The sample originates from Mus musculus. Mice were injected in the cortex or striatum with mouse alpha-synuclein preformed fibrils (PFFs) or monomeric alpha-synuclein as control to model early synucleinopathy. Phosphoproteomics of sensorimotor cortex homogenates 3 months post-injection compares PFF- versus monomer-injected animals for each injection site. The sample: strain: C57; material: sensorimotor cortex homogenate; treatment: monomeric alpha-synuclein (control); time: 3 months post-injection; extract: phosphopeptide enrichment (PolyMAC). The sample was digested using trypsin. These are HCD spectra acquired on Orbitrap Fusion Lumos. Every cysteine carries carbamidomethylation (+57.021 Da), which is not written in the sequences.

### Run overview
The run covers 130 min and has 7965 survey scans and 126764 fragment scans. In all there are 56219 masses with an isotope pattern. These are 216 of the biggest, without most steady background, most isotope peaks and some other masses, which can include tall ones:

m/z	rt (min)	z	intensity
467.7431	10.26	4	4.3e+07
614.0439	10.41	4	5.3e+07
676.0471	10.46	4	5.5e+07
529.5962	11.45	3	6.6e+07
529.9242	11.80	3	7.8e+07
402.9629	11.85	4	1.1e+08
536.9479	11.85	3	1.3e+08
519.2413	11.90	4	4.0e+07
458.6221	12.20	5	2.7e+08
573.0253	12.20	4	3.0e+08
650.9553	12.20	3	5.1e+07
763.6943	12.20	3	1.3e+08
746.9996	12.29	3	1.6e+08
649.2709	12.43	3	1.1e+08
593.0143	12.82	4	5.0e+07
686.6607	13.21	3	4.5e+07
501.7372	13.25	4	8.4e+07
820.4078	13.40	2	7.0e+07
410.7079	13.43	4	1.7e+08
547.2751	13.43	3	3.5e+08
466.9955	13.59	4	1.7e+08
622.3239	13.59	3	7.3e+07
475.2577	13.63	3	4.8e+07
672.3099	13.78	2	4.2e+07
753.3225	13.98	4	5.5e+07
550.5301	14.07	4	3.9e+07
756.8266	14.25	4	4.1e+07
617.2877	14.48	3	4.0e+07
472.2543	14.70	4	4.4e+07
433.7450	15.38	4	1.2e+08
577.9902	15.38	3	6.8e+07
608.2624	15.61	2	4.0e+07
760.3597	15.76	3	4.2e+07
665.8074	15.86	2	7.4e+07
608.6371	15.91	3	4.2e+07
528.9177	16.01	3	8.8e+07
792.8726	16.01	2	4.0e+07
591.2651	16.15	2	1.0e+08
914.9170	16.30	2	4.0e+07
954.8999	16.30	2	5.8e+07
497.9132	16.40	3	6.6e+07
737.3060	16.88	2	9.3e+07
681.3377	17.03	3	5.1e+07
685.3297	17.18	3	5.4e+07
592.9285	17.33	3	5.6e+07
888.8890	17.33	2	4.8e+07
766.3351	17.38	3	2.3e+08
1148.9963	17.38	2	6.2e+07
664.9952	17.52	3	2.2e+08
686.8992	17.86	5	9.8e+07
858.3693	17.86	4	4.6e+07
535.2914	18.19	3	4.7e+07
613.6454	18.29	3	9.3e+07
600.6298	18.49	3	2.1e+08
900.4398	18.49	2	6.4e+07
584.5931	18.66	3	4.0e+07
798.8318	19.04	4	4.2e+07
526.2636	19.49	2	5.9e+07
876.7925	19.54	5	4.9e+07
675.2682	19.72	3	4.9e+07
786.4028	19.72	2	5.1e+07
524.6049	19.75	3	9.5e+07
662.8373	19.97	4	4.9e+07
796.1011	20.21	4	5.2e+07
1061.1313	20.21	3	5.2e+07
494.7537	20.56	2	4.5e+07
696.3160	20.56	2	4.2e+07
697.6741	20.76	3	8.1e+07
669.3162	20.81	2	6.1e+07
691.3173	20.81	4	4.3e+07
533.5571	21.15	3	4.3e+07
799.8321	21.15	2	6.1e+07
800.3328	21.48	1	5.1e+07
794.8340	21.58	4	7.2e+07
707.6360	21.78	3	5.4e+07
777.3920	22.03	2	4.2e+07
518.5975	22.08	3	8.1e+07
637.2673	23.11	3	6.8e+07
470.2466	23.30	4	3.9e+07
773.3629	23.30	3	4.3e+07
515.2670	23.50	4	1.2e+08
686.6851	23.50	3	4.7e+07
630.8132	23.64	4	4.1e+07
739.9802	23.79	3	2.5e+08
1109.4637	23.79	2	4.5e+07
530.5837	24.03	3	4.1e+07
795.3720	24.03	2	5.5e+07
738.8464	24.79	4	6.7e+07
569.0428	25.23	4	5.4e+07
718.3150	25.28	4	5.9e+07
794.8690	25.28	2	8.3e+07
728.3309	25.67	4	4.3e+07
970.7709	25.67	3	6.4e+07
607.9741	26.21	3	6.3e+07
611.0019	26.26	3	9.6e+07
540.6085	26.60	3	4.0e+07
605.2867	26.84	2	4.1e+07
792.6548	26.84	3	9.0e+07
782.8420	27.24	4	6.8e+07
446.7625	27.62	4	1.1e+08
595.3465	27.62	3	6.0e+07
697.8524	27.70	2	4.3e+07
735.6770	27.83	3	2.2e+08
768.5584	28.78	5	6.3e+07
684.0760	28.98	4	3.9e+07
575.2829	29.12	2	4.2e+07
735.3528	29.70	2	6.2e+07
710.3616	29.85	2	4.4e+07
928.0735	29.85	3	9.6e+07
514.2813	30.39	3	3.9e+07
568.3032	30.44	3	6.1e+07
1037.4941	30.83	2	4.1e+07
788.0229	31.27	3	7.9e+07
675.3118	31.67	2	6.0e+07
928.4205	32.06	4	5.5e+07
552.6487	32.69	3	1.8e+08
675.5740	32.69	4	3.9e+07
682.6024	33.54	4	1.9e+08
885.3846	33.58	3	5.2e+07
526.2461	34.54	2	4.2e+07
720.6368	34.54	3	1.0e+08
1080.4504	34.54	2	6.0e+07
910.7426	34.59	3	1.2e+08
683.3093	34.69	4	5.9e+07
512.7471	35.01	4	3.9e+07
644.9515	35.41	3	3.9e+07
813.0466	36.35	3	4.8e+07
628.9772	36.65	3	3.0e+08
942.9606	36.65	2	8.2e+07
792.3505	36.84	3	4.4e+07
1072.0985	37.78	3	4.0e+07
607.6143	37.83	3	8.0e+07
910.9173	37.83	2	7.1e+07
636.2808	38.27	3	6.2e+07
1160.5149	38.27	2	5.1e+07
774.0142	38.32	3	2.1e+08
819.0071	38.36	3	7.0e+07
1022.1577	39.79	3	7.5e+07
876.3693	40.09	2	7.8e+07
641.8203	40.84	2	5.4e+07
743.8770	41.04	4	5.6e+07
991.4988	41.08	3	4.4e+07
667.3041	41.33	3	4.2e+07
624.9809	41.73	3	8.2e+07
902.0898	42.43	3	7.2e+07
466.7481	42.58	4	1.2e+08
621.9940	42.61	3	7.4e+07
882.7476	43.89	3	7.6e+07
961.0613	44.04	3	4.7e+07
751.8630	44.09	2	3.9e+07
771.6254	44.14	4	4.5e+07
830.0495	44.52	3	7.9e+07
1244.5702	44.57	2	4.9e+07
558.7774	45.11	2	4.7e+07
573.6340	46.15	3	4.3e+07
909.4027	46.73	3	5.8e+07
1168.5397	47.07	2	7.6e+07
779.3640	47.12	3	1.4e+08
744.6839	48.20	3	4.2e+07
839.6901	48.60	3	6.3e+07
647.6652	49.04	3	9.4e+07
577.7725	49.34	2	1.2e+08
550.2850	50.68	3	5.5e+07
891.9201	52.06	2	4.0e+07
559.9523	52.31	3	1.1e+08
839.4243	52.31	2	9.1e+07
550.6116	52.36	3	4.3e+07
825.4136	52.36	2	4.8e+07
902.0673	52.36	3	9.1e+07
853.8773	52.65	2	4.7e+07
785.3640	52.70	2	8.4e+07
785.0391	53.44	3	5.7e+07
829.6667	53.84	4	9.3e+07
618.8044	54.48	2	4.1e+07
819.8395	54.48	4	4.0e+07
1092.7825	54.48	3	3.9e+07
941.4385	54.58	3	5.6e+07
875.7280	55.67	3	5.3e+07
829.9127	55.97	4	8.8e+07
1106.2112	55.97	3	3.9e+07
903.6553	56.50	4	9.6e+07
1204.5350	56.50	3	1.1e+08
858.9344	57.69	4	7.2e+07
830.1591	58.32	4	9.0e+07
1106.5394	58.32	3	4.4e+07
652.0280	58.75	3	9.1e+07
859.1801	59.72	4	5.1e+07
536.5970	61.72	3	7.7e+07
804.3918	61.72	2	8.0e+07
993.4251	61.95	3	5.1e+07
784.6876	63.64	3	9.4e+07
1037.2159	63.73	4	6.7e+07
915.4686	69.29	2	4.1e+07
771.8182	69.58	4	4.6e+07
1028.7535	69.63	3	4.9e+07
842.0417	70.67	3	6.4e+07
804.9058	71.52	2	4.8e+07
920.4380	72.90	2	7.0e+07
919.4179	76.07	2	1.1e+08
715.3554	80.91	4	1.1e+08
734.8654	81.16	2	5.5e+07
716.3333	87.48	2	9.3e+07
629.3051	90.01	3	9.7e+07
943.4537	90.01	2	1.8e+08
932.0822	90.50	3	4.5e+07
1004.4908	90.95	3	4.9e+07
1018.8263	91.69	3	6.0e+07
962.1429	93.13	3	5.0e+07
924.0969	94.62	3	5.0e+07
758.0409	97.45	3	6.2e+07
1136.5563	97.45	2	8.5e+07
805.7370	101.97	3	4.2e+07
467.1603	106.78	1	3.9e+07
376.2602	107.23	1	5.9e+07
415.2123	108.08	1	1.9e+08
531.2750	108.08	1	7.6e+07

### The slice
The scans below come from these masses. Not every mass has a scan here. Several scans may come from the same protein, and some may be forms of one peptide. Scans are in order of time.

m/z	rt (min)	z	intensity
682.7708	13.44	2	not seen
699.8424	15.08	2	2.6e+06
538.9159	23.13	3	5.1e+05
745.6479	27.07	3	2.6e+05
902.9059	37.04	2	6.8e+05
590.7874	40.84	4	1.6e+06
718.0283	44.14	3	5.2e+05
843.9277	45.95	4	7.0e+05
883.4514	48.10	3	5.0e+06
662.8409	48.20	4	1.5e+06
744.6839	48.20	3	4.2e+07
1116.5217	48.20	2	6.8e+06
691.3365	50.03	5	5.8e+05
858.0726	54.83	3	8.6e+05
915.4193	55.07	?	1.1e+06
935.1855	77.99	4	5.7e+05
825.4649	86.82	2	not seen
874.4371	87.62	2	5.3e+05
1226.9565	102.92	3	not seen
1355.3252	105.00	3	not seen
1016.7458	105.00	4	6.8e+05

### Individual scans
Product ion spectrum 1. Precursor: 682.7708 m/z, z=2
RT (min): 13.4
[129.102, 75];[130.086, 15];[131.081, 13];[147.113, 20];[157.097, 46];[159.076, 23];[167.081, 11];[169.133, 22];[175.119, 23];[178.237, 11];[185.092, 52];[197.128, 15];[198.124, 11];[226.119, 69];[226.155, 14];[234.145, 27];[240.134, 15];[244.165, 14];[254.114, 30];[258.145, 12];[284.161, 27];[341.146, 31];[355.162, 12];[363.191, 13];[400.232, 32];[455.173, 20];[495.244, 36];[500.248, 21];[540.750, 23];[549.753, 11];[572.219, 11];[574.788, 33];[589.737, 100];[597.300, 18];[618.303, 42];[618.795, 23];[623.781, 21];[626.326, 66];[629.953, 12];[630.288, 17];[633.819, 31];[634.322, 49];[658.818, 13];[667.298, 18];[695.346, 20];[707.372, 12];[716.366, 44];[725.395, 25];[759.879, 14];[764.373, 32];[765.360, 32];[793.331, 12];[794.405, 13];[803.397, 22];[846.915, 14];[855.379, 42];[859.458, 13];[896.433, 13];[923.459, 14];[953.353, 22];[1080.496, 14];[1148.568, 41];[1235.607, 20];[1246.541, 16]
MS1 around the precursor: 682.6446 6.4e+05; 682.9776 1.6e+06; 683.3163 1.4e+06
Peak assignments:
175.119  y1 +R
400.232  y4 +GPA
626.326  y6 +PE
793.331  y7 +S[+79.9663]
953.353  y8 +C
589.737  y10^2 +PQ
572.219  b5
695.346  y7-H3PO4
855.379  y8-H3PO4
1080.496  y10-H3PO4
540.750  y10-H3PO4^2
159.076  a2
226.119  int(GPA)
355.162  int(EPQ)
Putative peptide: GEPQCS[+79.9663]PEGPAR (confident)

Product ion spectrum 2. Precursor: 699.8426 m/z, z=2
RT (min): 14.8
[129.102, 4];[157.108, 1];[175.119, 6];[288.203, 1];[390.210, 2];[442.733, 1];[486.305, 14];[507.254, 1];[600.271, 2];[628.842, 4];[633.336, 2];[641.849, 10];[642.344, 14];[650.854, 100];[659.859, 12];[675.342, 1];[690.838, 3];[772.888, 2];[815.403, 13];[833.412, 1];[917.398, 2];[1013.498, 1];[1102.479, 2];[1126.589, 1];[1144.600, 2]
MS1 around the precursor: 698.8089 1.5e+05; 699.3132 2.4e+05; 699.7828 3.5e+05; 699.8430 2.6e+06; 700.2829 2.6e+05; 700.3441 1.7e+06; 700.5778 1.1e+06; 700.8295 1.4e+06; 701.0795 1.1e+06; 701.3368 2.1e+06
Peak assignments:
175.119  y1 +R
288.203  y2 +L
486.305  y4 +PT
675.342  b7
157.108  y1-H2O
1144.600  y12-H3PO4
815.403  b9-H3PO4
1013.498  b11-H3PO4
507.254  b11-H3PO4^2
1126.589  b12-H3PO4
650.854  precursor-H3PO4^2
690.838  precursor-H2O^2
Putative peptide: RTATSASAS[+79.9663]PTLR (fairly confident)

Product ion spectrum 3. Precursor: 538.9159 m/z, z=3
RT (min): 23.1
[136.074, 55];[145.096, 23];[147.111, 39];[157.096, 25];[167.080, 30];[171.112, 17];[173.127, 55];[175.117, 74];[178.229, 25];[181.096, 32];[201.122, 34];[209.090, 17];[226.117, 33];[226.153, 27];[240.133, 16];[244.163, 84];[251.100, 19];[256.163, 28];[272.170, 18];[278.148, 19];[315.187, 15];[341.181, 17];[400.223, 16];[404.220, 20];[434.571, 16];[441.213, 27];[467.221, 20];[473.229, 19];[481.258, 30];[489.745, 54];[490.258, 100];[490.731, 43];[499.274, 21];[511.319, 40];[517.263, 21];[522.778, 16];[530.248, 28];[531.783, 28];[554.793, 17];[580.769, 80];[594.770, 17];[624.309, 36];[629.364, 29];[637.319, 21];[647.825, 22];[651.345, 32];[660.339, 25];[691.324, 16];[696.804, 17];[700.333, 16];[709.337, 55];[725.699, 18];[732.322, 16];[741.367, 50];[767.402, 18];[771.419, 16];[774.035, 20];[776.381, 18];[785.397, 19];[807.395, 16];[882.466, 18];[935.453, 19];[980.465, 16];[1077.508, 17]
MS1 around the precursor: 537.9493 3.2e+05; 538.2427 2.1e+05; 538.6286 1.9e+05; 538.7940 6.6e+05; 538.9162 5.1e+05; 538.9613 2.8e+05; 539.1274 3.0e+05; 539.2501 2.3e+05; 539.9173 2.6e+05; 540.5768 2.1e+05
Peak assignments:
175.117  y1 +R
404.220  y3 +TQ
629.364  y5 +PK
315.187  y5^2
980.465  y8 +PSS[+79.9663]
490.731  y8^2
1077.508  y9 +P
157.096  b2 +VG
732.322  b7
882.466  y8-H3PO4
490.258  y9-H3PO4^2
530.248  y9-H2O^2
580.769  y10-H3PO4^2
637.319  y11-H3PO4^2
709.337  y13-H3PO4^2
226.117  b3-H2O
Putative peptide: VGSLT[+79.9663]PPSS[+79.9663]PKTQR (leaning) or VGSLT[+79.9663]PPS[+79.9663]SPKTQR (doubtful)

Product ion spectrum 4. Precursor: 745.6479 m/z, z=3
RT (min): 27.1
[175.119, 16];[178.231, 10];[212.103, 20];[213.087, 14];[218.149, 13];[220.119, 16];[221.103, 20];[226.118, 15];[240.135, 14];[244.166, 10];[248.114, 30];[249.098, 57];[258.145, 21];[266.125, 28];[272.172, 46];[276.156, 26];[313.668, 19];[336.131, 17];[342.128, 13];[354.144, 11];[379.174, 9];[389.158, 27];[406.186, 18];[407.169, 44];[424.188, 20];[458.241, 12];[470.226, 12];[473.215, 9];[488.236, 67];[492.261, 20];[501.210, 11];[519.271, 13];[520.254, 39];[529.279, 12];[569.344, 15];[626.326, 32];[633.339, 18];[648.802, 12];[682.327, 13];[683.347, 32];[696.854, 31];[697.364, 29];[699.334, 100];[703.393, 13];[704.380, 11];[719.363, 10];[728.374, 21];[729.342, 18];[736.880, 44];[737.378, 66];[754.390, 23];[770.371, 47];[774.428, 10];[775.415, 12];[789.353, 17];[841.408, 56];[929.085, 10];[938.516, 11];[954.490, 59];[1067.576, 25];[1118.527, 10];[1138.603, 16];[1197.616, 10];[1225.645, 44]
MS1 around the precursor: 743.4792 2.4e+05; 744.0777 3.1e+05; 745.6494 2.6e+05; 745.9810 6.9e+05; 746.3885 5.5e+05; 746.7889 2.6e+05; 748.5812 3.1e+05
Peak assignments:
175.119  y1 +R
272.172  y2 +P
458.241  y4 +GE
529.279  y5 +A
626.326  y6 +P
313.668  y6^2
683.347  y7 +G
754.390  y8 +A
Putative peptide: GAASGPSAAEEAGS[+79.9663]EEAGPAGEPR (tentative) or GAAS[+79.9663]GPSAAEEAGSEEAGPAGEPR (doubtful) or GAASGPS[+79.9663]AAEEAGSEEAGPAGEPR (doubtful)

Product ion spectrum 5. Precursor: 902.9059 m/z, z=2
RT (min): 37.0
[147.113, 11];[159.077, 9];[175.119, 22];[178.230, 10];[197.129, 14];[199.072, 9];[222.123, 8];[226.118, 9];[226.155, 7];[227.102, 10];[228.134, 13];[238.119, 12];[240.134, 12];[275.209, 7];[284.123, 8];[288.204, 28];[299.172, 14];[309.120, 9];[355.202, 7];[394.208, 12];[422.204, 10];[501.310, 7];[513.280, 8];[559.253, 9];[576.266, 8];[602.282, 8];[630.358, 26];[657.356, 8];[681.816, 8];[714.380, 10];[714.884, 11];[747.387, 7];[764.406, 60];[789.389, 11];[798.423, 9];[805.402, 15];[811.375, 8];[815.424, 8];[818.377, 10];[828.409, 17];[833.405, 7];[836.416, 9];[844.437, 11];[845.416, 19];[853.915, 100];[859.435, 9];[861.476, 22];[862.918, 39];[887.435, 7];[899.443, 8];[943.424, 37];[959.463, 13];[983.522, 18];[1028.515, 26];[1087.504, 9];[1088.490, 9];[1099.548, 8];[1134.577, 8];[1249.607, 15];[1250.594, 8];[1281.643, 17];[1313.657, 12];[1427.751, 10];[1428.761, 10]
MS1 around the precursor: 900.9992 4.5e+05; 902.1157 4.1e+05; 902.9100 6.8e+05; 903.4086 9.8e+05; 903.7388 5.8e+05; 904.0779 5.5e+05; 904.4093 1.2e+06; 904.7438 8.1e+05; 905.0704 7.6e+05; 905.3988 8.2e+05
Peak assignments:
175.119  y1 +R
513.280  y5
764.406  y8 +PPG
1087.504  y10 +RS[+79.9663]
747.387  y8-NH3
943.424  b8-H3PO4
853.915  precursor-H3PO4^2
Putative peptide: LCWNGSRS[+79.9663]PPGPPGSR (fairly confident)

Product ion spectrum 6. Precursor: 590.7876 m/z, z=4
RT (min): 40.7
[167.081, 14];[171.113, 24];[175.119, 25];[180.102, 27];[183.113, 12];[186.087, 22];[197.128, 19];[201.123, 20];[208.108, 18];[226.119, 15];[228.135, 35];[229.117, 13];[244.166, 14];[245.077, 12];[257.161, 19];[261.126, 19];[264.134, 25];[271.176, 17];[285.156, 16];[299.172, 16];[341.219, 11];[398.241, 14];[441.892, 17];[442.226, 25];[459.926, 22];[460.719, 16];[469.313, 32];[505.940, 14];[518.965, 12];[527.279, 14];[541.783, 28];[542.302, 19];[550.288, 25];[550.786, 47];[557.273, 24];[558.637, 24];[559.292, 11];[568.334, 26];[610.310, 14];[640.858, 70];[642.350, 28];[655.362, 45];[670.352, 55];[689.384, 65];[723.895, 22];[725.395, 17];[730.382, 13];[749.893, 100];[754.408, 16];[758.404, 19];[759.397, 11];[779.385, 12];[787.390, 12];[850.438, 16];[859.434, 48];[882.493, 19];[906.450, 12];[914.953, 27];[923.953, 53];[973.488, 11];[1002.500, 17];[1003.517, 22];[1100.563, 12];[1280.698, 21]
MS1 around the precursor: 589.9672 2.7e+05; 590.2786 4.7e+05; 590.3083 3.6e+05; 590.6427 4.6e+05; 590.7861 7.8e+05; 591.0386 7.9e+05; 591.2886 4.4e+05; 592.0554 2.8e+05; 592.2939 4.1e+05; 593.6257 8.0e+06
Peak assignments:
568.334  y5
655.362  y6 +S
882.493  y8 +NL
1280.698  y12
640.858  y12^2
689.384  y13^2 +P
459.926  y13^3
171.113  b2 +LG
228.135  b3 +G
299.172  b4 +A
398.241  b5 +V
527.279  b6 +E
723.895  y14-H3PO4^2
271.176  a4
186.087  int(GGA)
285.156  int(GGAV)
341.219  int(LNL)
Putative peptide: LGGAVEDSSS[+79.9663]PPSTLNLSGAHRK (fairly confident)

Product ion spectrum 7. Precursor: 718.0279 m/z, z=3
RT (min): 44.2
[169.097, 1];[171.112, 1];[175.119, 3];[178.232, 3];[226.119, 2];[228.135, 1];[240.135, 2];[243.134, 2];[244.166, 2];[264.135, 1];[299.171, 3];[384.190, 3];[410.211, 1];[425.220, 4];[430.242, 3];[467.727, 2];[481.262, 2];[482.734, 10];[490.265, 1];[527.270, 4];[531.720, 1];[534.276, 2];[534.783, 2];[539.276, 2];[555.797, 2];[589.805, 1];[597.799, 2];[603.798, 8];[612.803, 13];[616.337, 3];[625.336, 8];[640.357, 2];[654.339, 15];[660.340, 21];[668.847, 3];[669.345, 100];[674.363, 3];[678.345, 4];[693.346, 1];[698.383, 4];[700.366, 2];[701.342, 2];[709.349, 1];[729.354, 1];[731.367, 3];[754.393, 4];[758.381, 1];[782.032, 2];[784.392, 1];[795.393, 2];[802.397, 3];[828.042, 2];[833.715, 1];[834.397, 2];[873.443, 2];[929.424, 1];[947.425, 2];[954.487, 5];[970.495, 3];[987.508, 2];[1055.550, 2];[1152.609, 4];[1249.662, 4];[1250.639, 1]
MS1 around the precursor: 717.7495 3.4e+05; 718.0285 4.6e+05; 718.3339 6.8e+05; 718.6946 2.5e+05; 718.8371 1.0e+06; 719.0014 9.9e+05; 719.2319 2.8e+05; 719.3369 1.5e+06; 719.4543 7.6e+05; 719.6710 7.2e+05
Against scan 6, the neutral mass is about 208.06 Da lighter. Recurring here: that scan's b2, b3 and b4.
Peak assignments:
175.119  y1 +R
527.270  y5
264.135  y5^2
640.357  y6 +L
754.393  y7 +N
1055.550  y10 +STL
1152.609  y11 +P
1249.662  y12 +P
625.336  y12^2
668.847  y13^2 +S
171.112  b2 +LG
228.135  b3 +G
299.171  b4 +A
729.354  b8
616.337  y12-H2O^2
660.340  y13-NH3^2
701.342  a8
Putative peptide: LGGAVEDSSSPPSTLNLSGAHR (confident)

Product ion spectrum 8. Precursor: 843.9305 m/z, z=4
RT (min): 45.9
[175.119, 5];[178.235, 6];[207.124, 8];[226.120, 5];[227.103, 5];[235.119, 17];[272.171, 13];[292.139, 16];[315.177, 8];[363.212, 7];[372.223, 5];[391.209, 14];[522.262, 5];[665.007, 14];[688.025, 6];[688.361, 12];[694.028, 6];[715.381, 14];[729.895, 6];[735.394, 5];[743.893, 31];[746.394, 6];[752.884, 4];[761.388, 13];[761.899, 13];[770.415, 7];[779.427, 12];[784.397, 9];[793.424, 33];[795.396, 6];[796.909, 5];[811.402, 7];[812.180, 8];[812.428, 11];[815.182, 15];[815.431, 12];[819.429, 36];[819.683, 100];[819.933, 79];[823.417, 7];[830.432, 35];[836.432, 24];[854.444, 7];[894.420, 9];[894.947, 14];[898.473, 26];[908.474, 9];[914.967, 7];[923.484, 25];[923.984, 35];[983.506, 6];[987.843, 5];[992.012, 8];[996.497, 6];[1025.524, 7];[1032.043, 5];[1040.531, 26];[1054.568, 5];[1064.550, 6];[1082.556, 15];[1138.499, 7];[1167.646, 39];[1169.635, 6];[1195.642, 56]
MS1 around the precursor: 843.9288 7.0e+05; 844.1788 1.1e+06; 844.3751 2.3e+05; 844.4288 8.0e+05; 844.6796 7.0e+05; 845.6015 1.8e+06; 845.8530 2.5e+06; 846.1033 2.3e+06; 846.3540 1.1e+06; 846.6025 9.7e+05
Peak assignments:
175.119  y1 +R
272.171  y2 +P
894.420  y18^2
315.177  b3 +ASR
770.415  b8
898.473  b9 +Q
1082.556  b11 +PS
1195.642  b12 +L
715.381  b14^2 +PH
743.893  b15^2 +G
793.424  b16^2 +V
784.397  y8-H3PO4
761.388  y16-H3PO4^2
796.909  y17-H3PO4^2
923.484  y20-H3PO4^2
992.012  y21-H3PO4^2
1040.531  y22-H3PO4^2
1064.550  b11-H2O
1054.568  a11
1167.646  a12
819.429  precursor-H3PO4^4
292.139  int(PHG)
391.209  int(PHGV)
819.683  precursor-H3PO4^4+i
819.933  precursor-H3PO4^4+2i
923.984  y20-H3PO4^2+i
Putative peptide: ASRPLSASQPSLPHGVPAPSPAASARPASSST[+79.9663]PR (doubtful) or ASRPLSASQPSLPHGVPAPSPAASARPASSS[+79.9663]TPR (doubtful) or ASRPLSASQPSLPHGVPAPSPAASARPASS[+79.9663]STPR (doubtful) or ASRPLSASQPSLPHGVPAPSPAASARPAS[+79.9663]SSTPR (doubtful)

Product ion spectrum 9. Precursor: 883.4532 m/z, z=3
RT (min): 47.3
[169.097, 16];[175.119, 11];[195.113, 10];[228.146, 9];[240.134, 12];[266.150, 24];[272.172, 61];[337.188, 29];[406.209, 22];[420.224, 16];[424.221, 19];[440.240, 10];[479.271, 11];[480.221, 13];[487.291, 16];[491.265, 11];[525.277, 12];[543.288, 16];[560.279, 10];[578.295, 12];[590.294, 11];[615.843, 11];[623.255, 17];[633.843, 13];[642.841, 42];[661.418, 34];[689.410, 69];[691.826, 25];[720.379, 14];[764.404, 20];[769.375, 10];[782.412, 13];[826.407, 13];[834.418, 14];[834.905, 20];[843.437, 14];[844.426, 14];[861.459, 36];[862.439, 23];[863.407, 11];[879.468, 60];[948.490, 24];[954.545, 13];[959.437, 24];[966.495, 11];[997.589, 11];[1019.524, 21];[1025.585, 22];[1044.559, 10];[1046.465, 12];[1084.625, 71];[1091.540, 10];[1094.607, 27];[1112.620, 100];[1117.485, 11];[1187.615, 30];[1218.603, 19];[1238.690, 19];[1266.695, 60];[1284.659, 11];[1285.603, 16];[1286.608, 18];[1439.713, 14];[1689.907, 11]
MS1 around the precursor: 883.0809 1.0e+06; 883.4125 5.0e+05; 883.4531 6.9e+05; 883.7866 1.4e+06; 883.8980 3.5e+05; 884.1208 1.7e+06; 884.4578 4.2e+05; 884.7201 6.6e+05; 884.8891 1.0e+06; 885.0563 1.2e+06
Peak assignments:
175.119  y1 +R
272.172  y2 +P
623.255  y5 +PSS[+79.9663]
959.437  y9
480.221  y9^2
1046.465  y10 +S
1285.603  y13 +PAA
691.826  y14^2 +P
228.146  b2 +RA
479.271  b5 +PPG
689.410  b7 +PL
954.545  b10 +PPA
1025.585  b11 +A
1112.620  b12 +S
1266.695  b14 +PG
1689.907  b19
525.277  y5-H3PO4
764.404  y8-H3PO4
861.459  y9-H3PO4
948.490  y10-H3PO4
1019.524  y11-H3PO4
1187.615  y13-H3PO4
1284.659  y14-H3PO4
642.841  y14-H3PO4^2
1094.607  b12-H2O
661.418  a7
997.589  a11
1084.625  a12
169.097  int(AP)
195.113  int(PP)
240.134  int(PAA)
266.150  int(APP)
337.188  int(PPAA)
420.224  int(PGPPA)
424.221  int(PPAAS)
1286.608  y13+i
Putative peptide: RAPPGPLPPAASPGPPAASPPAAPSS[+79.9663]PR (fairly confident) or RAPPGPLPPAASPGPPAASPPAAPS[+79.9663]SPR (doubtful)

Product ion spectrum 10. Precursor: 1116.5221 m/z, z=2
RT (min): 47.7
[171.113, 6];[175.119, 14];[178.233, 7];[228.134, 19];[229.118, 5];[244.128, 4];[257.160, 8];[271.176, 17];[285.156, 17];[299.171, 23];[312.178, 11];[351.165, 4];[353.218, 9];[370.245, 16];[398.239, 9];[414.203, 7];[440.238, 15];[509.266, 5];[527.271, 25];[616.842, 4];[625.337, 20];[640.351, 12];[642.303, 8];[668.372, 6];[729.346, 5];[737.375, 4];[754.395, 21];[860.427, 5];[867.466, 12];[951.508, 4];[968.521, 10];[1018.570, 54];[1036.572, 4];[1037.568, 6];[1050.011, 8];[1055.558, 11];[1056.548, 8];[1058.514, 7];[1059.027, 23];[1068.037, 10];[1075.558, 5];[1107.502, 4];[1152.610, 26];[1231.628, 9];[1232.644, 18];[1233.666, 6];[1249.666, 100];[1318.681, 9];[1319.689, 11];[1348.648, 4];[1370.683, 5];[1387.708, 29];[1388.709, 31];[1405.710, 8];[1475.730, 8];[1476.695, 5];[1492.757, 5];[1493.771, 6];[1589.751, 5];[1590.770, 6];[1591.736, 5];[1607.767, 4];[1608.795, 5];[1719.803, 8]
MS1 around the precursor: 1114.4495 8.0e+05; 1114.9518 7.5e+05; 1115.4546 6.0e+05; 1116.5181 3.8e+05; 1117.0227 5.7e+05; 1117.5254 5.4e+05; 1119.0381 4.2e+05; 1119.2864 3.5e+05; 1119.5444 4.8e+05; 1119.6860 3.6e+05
Relative to scan 7, the neutral mass is about 79.97 Da heavier. Shared peaks include scan 7's y1, y5, y6, y7, y10, y11, y12 and y12^2.
Peak assignments:
175.119  y1 +R
312.178  y2 +H
440.238  y4 +GA
527.271  y5 +S
640.351  y6 +L
754.395  y7 +N
968.521  y9 +TL
1055.558  y10 +S
1152.610  y11 +P
1249.666  y12 +P
625.337  y12^2
171.113  b2 +LG
228.134  b3 +G
299.171  b4 +A
398.239  b5 +V
642.303  b7 +ED
729.346  b8 +S
737.375  y7-NH3
951.508  y9-NH3
1232.644  y12-NH3
1318.681  y13-H3PO4
1405.710  y14-H3PO4
1492.757  y15-H3PO4
509.266  b6-H2O
271.176  a4
370.245  a5
1107.502  precursor-H2O^2
229.118  int(VE)
285.156  int(GGAV)
1319.689  y13-H3PO4+i
1493.771  y15-H3PO4+i
Putative peptide: LGGAVEDSSS[+79.9663]PPSTLNLSGAHR (confident)

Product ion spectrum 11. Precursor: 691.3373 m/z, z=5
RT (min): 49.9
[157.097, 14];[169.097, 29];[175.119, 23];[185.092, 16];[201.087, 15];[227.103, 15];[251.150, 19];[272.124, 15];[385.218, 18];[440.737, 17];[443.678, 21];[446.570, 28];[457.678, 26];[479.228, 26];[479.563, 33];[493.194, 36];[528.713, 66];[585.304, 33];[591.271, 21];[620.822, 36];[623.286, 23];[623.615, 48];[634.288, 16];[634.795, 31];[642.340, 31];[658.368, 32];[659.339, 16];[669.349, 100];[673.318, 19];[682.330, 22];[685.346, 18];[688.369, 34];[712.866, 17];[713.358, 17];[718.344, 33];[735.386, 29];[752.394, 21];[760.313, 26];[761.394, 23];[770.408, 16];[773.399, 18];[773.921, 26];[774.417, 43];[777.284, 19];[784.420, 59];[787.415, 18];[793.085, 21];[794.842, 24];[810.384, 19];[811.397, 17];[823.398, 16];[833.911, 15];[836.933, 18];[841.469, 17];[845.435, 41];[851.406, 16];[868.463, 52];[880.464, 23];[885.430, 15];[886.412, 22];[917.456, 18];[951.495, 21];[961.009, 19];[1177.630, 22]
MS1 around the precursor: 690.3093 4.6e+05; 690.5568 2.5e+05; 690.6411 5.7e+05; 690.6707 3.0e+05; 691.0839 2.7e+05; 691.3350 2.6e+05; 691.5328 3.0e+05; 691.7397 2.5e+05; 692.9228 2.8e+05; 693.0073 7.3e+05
Peak assignments:
175.119  y1 +R
634.288  y12^2
718.344  y14^2 +PA
479.228  y14^3
810.384  y16^2 +PS
917.456  b18^2
585.304  y12-H3PO4^2
620.822  y13-H3PO4^2
669.349  y14-H3PO4^2
712.866  y15-H3PO4^2
761.394  y16-H3PO4^2
845.435  y18-H3PO4^2
885.430  y18-H2O^2
752.394  b8-H3PO4
880.464  b9-H3PO4
440.737  b9-H3PO4^2
1177.630  b12-H3PO4
784.420  b16-H3PO4^2
868.463  b18-H3PO4^2
479.563  y14^3+i
Putative peptide: ASRPLS[+79.9663]ASQPSLPHGVPAPSPAASARPASSST[+79.9663]PR (doubtful) or ASRPLS[+79.9663]ASQPSLPHGVPAPSPAASARPASSS[+79.9663]TPR (doubtful) or ASRPLS[+79.9663]ASQPSLPHGVPAPSPAASARPASS[+79.9663]STPR (doubtful) or AS[+79.9663]RPLSASQPSLPHGVPAPSPAASARPASSST[+79.9663]PR (doubtful)

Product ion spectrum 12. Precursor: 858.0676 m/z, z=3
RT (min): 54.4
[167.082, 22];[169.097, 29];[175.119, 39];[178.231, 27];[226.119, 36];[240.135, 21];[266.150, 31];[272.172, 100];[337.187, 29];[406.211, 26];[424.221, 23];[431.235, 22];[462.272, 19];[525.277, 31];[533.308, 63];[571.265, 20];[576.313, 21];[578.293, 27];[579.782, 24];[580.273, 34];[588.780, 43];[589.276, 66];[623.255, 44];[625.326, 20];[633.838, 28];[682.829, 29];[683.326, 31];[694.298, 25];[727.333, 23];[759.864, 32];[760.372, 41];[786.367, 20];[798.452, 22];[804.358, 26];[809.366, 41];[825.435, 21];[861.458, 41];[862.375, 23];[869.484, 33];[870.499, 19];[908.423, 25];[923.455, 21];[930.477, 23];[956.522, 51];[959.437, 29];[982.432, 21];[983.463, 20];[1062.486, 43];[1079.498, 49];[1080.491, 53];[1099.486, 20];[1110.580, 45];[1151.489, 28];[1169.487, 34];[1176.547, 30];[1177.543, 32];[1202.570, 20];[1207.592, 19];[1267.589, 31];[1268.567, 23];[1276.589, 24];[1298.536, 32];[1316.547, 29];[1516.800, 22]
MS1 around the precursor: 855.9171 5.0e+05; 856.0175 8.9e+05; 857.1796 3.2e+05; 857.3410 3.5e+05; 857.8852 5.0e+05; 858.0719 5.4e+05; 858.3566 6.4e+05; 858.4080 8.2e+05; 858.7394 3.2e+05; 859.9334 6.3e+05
Compared with scan 9, the neutral mass is about 76.16 Da lighter. Recurring here: scan 9's y1, y2, y5 and y9.
Peak assignments:
175.119  y1 +R
272.172  y2 +P
623.255  y5 +PSS[+79.9663]
694.298  y6 +A
862.375  y8 +PA
959.437  y9 +P
1202.570  y25^2
169.097  b2 +AP
266.150  b3 +P
533.308  b6 +GPL
798.452  b9 +PPA
869.484  b10 +A
956.522  b11 +S
525.277  y5-H3PO4
861.458  y9-H3PO4
431.235  y9-H3PO4^2
1099.486  y11-H3PO4
1267.589  y13-H3PO4
682.829  y14-H3PO4^2
759.864  y16-H3PO4^2
240.135  int(PAA)
337.187  int(PPAA)
424.221  int(PPAAS)
462.272  int(PPGPL)
683.326  y14-H3PO4^2+i
760.372  y16-H3PO4^2+i
Putative peptide: APPGPLPPAASPGPPAAS[+79.9663]PPAAPSS[+79.9663]PR (leaning) or APPGPLPPAASPGPPAAS[+79.9663]PPAAPS[+79.9663]SPR (doubtful)

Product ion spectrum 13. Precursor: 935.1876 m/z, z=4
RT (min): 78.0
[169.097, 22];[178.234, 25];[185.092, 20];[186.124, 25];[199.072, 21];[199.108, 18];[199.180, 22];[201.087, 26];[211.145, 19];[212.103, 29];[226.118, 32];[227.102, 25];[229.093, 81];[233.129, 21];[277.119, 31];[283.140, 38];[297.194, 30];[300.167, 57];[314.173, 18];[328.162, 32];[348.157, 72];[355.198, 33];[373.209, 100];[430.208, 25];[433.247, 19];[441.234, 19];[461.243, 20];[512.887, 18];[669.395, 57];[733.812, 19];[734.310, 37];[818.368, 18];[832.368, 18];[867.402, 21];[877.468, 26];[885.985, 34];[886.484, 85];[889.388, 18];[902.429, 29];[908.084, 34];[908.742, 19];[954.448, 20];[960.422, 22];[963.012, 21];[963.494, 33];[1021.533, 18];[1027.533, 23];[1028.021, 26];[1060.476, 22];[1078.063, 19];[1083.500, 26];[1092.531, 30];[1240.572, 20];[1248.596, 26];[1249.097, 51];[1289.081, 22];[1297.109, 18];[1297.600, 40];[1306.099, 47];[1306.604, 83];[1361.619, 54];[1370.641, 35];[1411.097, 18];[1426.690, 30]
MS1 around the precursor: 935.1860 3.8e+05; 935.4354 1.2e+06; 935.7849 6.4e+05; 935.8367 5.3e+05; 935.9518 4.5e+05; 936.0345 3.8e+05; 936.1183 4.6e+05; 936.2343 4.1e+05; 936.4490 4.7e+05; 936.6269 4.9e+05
Peak assignments:
373.209  y3 +PEK
669.395  y6 +PAK
963.012  y16^2
1027.533  y17^2 +E
229.093  b3 +GGN
328.162  b4 +V
355.198  y3-H2O
1248.596  y21-H3PO4^2
1289.081  y21-NH3^2
1306.099  y22-H3PO4^2
1426.690  y24-H3PO4^2
300.167  a4
297.194  int(KPA)
314.173  int(EAL)
348.157  int(FEA)
461.243  int(FEAL)
1249.097  y21-H3PO4^2+i
1306.604  y22-H3PO4^2+i
Putative peptide: GGNVFEALIQDDS[+79.9663]EEEEEEEENRVLKPAKPEK (fairly confident)

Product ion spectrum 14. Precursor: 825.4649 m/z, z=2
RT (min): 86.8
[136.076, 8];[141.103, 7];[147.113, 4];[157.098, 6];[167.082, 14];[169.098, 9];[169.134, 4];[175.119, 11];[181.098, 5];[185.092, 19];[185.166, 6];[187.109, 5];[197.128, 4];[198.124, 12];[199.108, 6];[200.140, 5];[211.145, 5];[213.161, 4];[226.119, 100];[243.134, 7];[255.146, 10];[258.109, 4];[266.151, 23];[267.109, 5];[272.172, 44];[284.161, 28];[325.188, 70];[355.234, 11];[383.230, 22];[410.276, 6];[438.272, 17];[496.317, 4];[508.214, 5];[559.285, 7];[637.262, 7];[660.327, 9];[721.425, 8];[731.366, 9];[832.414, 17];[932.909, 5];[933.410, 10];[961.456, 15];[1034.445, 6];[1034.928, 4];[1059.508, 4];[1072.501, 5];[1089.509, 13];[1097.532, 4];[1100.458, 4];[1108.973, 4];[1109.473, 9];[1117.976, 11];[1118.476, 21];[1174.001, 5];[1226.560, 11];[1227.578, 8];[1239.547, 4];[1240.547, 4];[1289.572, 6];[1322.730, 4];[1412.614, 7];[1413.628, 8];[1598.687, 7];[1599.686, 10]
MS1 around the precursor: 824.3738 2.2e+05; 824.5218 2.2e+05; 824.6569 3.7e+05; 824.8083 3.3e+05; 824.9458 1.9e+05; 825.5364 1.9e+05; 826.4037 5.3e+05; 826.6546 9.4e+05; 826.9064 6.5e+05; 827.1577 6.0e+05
Peak assignments: no assignments
Putative peptide: unknown

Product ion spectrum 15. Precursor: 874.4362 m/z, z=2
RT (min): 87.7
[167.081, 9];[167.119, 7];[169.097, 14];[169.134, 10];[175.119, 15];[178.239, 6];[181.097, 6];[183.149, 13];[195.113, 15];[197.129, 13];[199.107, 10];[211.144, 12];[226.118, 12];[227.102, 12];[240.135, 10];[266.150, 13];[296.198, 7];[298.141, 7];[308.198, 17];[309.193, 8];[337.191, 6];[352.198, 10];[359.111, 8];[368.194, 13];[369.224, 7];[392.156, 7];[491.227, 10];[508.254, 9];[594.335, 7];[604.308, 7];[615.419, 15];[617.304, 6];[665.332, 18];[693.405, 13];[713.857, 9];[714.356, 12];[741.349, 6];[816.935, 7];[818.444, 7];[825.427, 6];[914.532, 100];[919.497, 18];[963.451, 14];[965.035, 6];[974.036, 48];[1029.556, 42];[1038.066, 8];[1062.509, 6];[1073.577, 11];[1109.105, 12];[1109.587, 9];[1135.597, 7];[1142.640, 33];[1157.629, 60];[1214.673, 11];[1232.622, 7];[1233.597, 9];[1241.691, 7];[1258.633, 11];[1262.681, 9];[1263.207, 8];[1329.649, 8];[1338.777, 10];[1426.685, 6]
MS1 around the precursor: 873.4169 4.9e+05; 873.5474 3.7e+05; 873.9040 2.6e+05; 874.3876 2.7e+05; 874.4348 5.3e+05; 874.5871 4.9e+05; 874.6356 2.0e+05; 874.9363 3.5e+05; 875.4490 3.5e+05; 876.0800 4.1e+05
Peak assignments:
175.119  y1 +R
615.419  y5
914.532  y8 +PSD
1029.556  y9 +D
1142.640  y10 +L
1338.777  y12 +PV
508.254  b6-H3PO4
Putative peptide: GNAS[+79.9663]PVLDPSDLILTR (fairly confident)

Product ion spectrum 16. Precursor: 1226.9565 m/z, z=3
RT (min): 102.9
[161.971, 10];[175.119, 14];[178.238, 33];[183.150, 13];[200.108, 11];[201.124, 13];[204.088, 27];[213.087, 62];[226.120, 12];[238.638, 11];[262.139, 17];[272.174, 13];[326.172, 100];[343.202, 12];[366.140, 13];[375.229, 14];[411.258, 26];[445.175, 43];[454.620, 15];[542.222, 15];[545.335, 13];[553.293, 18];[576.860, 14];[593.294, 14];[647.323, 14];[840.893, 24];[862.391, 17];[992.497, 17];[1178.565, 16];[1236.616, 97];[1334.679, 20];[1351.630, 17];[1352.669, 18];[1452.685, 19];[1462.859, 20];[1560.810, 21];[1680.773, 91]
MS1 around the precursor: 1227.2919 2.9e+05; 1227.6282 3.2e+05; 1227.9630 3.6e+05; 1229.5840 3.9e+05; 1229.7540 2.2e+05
Peak assignments:
262.139  y2 +DK
375.229  y3 +I
545.335  y5 +AV
992.497  y10
1236.616  y12 +PF
1351.630  y13 +D
1452.685  y14 +T
1680.773  y16 +PM
840.893  y16^2
1334.679  b12
1560.810  b14 +LL
1462.859  b14-H3PO4
201.124  int(SL)
213.087  int(PD)
326.172  int(LPD)
445.175  int(PMTD)
Putative peptide: LIEGLKS[+79.9663]PDTSLLLPDLLPMTDPFGSTSDAVIDK (leaning) or LIEGLKSPDTS[+79.9663]LLLPDLLPMTDPFGSTSDAVIDK (doubtful) or LIEGLKSPDT[+79.9663]SLLLPDLLPMTDPFGSTSDAVIDK (doubtful)

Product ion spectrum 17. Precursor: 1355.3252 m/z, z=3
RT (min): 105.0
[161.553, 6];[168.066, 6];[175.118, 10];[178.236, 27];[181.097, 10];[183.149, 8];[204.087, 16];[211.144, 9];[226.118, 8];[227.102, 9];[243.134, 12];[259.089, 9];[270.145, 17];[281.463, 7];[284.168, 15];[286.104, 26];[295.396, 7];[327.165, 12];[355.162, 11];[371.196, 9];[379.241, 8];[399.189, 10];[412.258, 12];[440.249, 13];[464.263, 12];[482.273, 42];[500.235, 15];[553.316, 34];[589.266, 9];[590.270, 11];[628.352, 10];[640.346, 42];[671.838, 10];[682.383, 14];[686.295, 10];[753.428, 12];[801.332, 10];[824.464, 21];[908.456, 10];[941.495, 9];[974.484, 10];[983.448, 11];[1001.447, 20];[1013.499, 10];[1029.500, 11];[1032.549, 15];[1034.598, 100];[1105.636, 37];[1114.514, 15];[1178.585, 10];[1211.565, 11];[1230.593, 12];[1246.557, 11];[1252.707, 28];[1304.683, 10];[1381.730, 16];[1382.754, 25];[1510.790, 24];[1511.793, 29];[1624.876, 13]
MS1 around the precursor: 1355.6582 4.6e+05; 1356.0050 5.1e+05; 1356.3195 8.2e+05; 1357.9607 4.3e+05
Peak assignments:
284.168  y2 +HK
482.273  y4 +PT
553.316  y5 +A
640.346  y6 +S
753.428  y7 +L
824.464  y8 +A
1034.598  y10 +PI
1105.636  y11 +A
1252.707  y12 +F
1510.790  y14 +EE
464.263  y4-H2O
286.104  b3-H3PO4
399.189  b4-H3PO4
500.235  b5-H3PO4
686.295  b7-H3PO4
801.332  b8-H3PO4
1001.447  b10-H3PO4
183.149  int(PI-CO)
211.144  int(PI)
243.134  int(LE)
270.145  int(PTA)
327.165  int(PTAG)
440.249  int(PTAGL)
1511.793  y14+i
Putative peptide: TDS[+79.9663]LTGEDSLLDCSLLSNPTAGLLEEFAPIALSAPTHK (tentative) or T[+79.9663]DSLTGEDSLLDCSLLSNPTAGLLEEFAPIALSAPTHK (doubtful) or TDSLTGEDSLLDCSLLS[+79.9663]NPTAGLLEEFAPIALSAPTHK (doubtful) or TDSLTGEDS[+79.9663]LLDCSLLSNPTAGLLEEFAPIALSAPTHK (doubtful)

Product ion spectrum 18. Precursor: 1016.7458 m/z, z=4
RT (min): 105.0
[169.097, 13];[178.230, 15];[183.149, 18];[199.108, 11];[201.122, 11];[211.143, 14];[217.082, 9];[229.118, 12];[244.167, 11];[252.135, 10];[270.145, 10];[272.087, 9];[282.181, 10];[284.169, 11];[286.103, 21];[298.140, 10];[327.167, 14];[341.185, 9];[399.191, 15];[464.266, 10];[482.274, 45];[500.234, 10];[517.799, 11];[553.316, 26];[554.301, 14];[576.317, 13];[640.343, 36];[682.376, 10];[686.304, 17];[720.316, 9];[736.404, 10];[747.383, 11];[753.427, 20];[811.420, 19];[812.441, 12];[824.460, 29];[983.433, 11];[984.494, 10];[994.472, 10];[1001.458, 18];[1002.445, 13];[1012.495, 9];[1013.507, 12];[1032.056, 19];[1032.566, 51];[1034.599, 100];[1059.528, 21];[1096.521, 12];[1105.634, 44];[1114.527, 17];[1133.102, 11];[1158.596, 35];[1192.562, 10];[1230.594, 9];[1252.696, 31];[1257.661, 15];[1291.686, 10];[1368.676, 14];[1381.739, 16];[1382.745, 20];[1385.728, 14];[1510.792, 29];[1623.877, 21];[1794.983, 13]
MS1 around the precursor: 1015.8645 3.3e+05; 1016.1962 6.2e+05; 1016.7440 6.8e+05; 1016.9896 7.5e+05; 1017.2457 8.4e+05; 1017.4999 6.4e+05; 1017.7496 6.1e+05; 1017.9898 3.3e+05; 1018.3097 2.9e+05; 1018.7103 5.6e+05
Peak assignments:
284.169  y2 +HK
482.274  y4 +PT
553.316  y5 +A
640.343  y6 +S
753.427  y7 +L
824.460  y8 +A
1034.599  y10 +PI
517.799  y10^2
1105.634  y11 +A
1252.696  y12 +F
1381.739  y13 +E
1510.792  y14 +E
1623.877  y15 +L
812.441  y15^2
1032.056  y20^2
217.082  b2 +TD
464.266  y4-H2O
736.404  y7-NH3
682.376  y13-H2O^2
747.383  y14-NH3^2
286.103  b3-H3PO4
399.191  b4-H3PO4
500.234  b5-H3PO4
686.304  b7-H3PO4
1001.458  b10-H3PO4
1114.527  b11-H3PO4
1012.495  precursor-NH3^4
169.097  int(AP)
183.149  int(PI-CO)
199.108  int(PT)
201.122  int(SL)
211.143  int(PI)
229.118  int(LD)
252.135  int(PTA-H2O)
270.145  int(PTA)
282.181  int(API)
327.167  int(PTAG)
1382.745  y13+i
Putative peptide: TDS[+79.9663]LTGEDSLLDCSLLSNPTAGLLEEFAPIALSAPTHK (tentative) or TDSLTGEDS[+79.9663]LLDCSLLSNPTAGLLEEFAPIALSAPTHK (doubtful) or TDSLTGEDSLLDCS[+79.9663]LLSNPTAGLLEEFAPIALSAPTHK (doubtful) or TDSLTGEDSLLDCSLLS[+79.9663]NPTAGLLEEFAPIALSAPTHK (doubtful)

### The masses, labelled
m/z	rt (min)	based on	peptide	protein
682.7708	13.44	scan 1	GEPQCS[+79.9663]PEGPAR	Hcn2
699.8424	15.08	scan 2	RTATSASAS[+79.9663]PTLR	Dnajc6
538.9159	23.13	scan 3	VGSLT[+79.9663]PPSS[+79.9663]PKTQR (site uncertain)	Aak1
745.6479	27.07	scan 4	GAASGPSAAEEAGS[+79.9663]EEAGPAGEPR (site uncertain)	Hcn2
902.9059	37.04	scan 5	LCWNGSRS[+79.9663]PPGPPGSR	Gucy1a2
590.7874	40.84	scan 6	LGGAVEDSSS[+79.9663]PPSTLNLSGAHRK	Atcay
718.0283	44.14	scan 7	LGGAVEDSSSPPSTLNLSGAHR	Atcay
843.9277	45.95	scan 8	ASRPLSASQPSLPHGVPAPSPAASARPASSST[+79.9663]PR (only a guess)	Hcn2, if the peptide is right
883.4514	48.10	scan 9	RAPPGPLPPAASPGPPAASPPAAPSS[+79.9663]PR (site uncertain)	Hcn2
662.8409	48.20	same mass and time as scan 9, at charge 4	RAPPGPLPPAASPGPPAASPPAAPSS[+79.9663]PR (site uncertain)	Hcn2
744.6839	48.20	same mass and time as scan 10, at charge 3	LGGAVEDSSS[+79.9663]PPSTLNLSGAHR	Atcay
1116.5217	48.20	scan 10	LGGAVEDSSS[+79.9663]PPSTLNLSGAHR	Atcay
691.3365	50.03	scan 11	ASRPLS[+79.9663]ASQPSLPHGVPAPSPAASARPASSST[+79.9663]PR (only a guess)	Hcn2, if the peptide is right
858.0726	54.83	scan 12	APPGPLPPAASPGPPAAS[+79.9663]PPAAPSS[+79.9663]PR (site uncertain)	Hcn2
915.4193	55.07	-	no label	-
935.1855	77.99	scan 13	GGNVFEALIQDDS[+79.9663]EEEEEEEENRVLKPAKPEK	Abcf1
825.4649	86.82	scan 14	no label	-
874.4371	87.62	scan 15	GNAS[+79.9663]PVLDPSDLILTR	Gpn1
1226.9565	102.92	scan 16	LIEGLKS[+79.9663]PDTSLLLPDLLPMTDPFGSTSDAVIDK (site uncertain)	Aak1
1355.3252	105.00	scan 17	TDS[+79.9663]LTGEDSLLDCSLLSNPTAGLLEEFAPIALSAPTHK (only a guess)	Aak1, if the peptide is right
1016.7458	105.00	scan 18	TDS[+79.9663]LTGEDSLLDCSLLSNPTAGLLEEFAPIALSAPTHK (site uncertain)	Aak1

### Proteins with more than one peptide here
- Scans 1, 4, 9 and 12: 4 peptides of Potassium/sodium hyperpolarization-activated cyclic nucleotide-gated channel 2 (Hcn2, O88703). These scans cover residues 85-96, 106-129 and 732-759 of its 863 residues. Scans 8 and 11 may belong here too.
- Scans 3, 16 and 18: 3 peptides of AP2-associated protein kinase 1 (Aak1, Q3UHJ0). These scans cover residues 614-627, 789-822 and 854-891 of its 959 residues. Scan 17 may belong here too.
- Scans 6, 7 and 10: 2 peptides of Caytaxin (Atcay, Q8BHE3). These scans cover residues 37-59 of its 372 residues.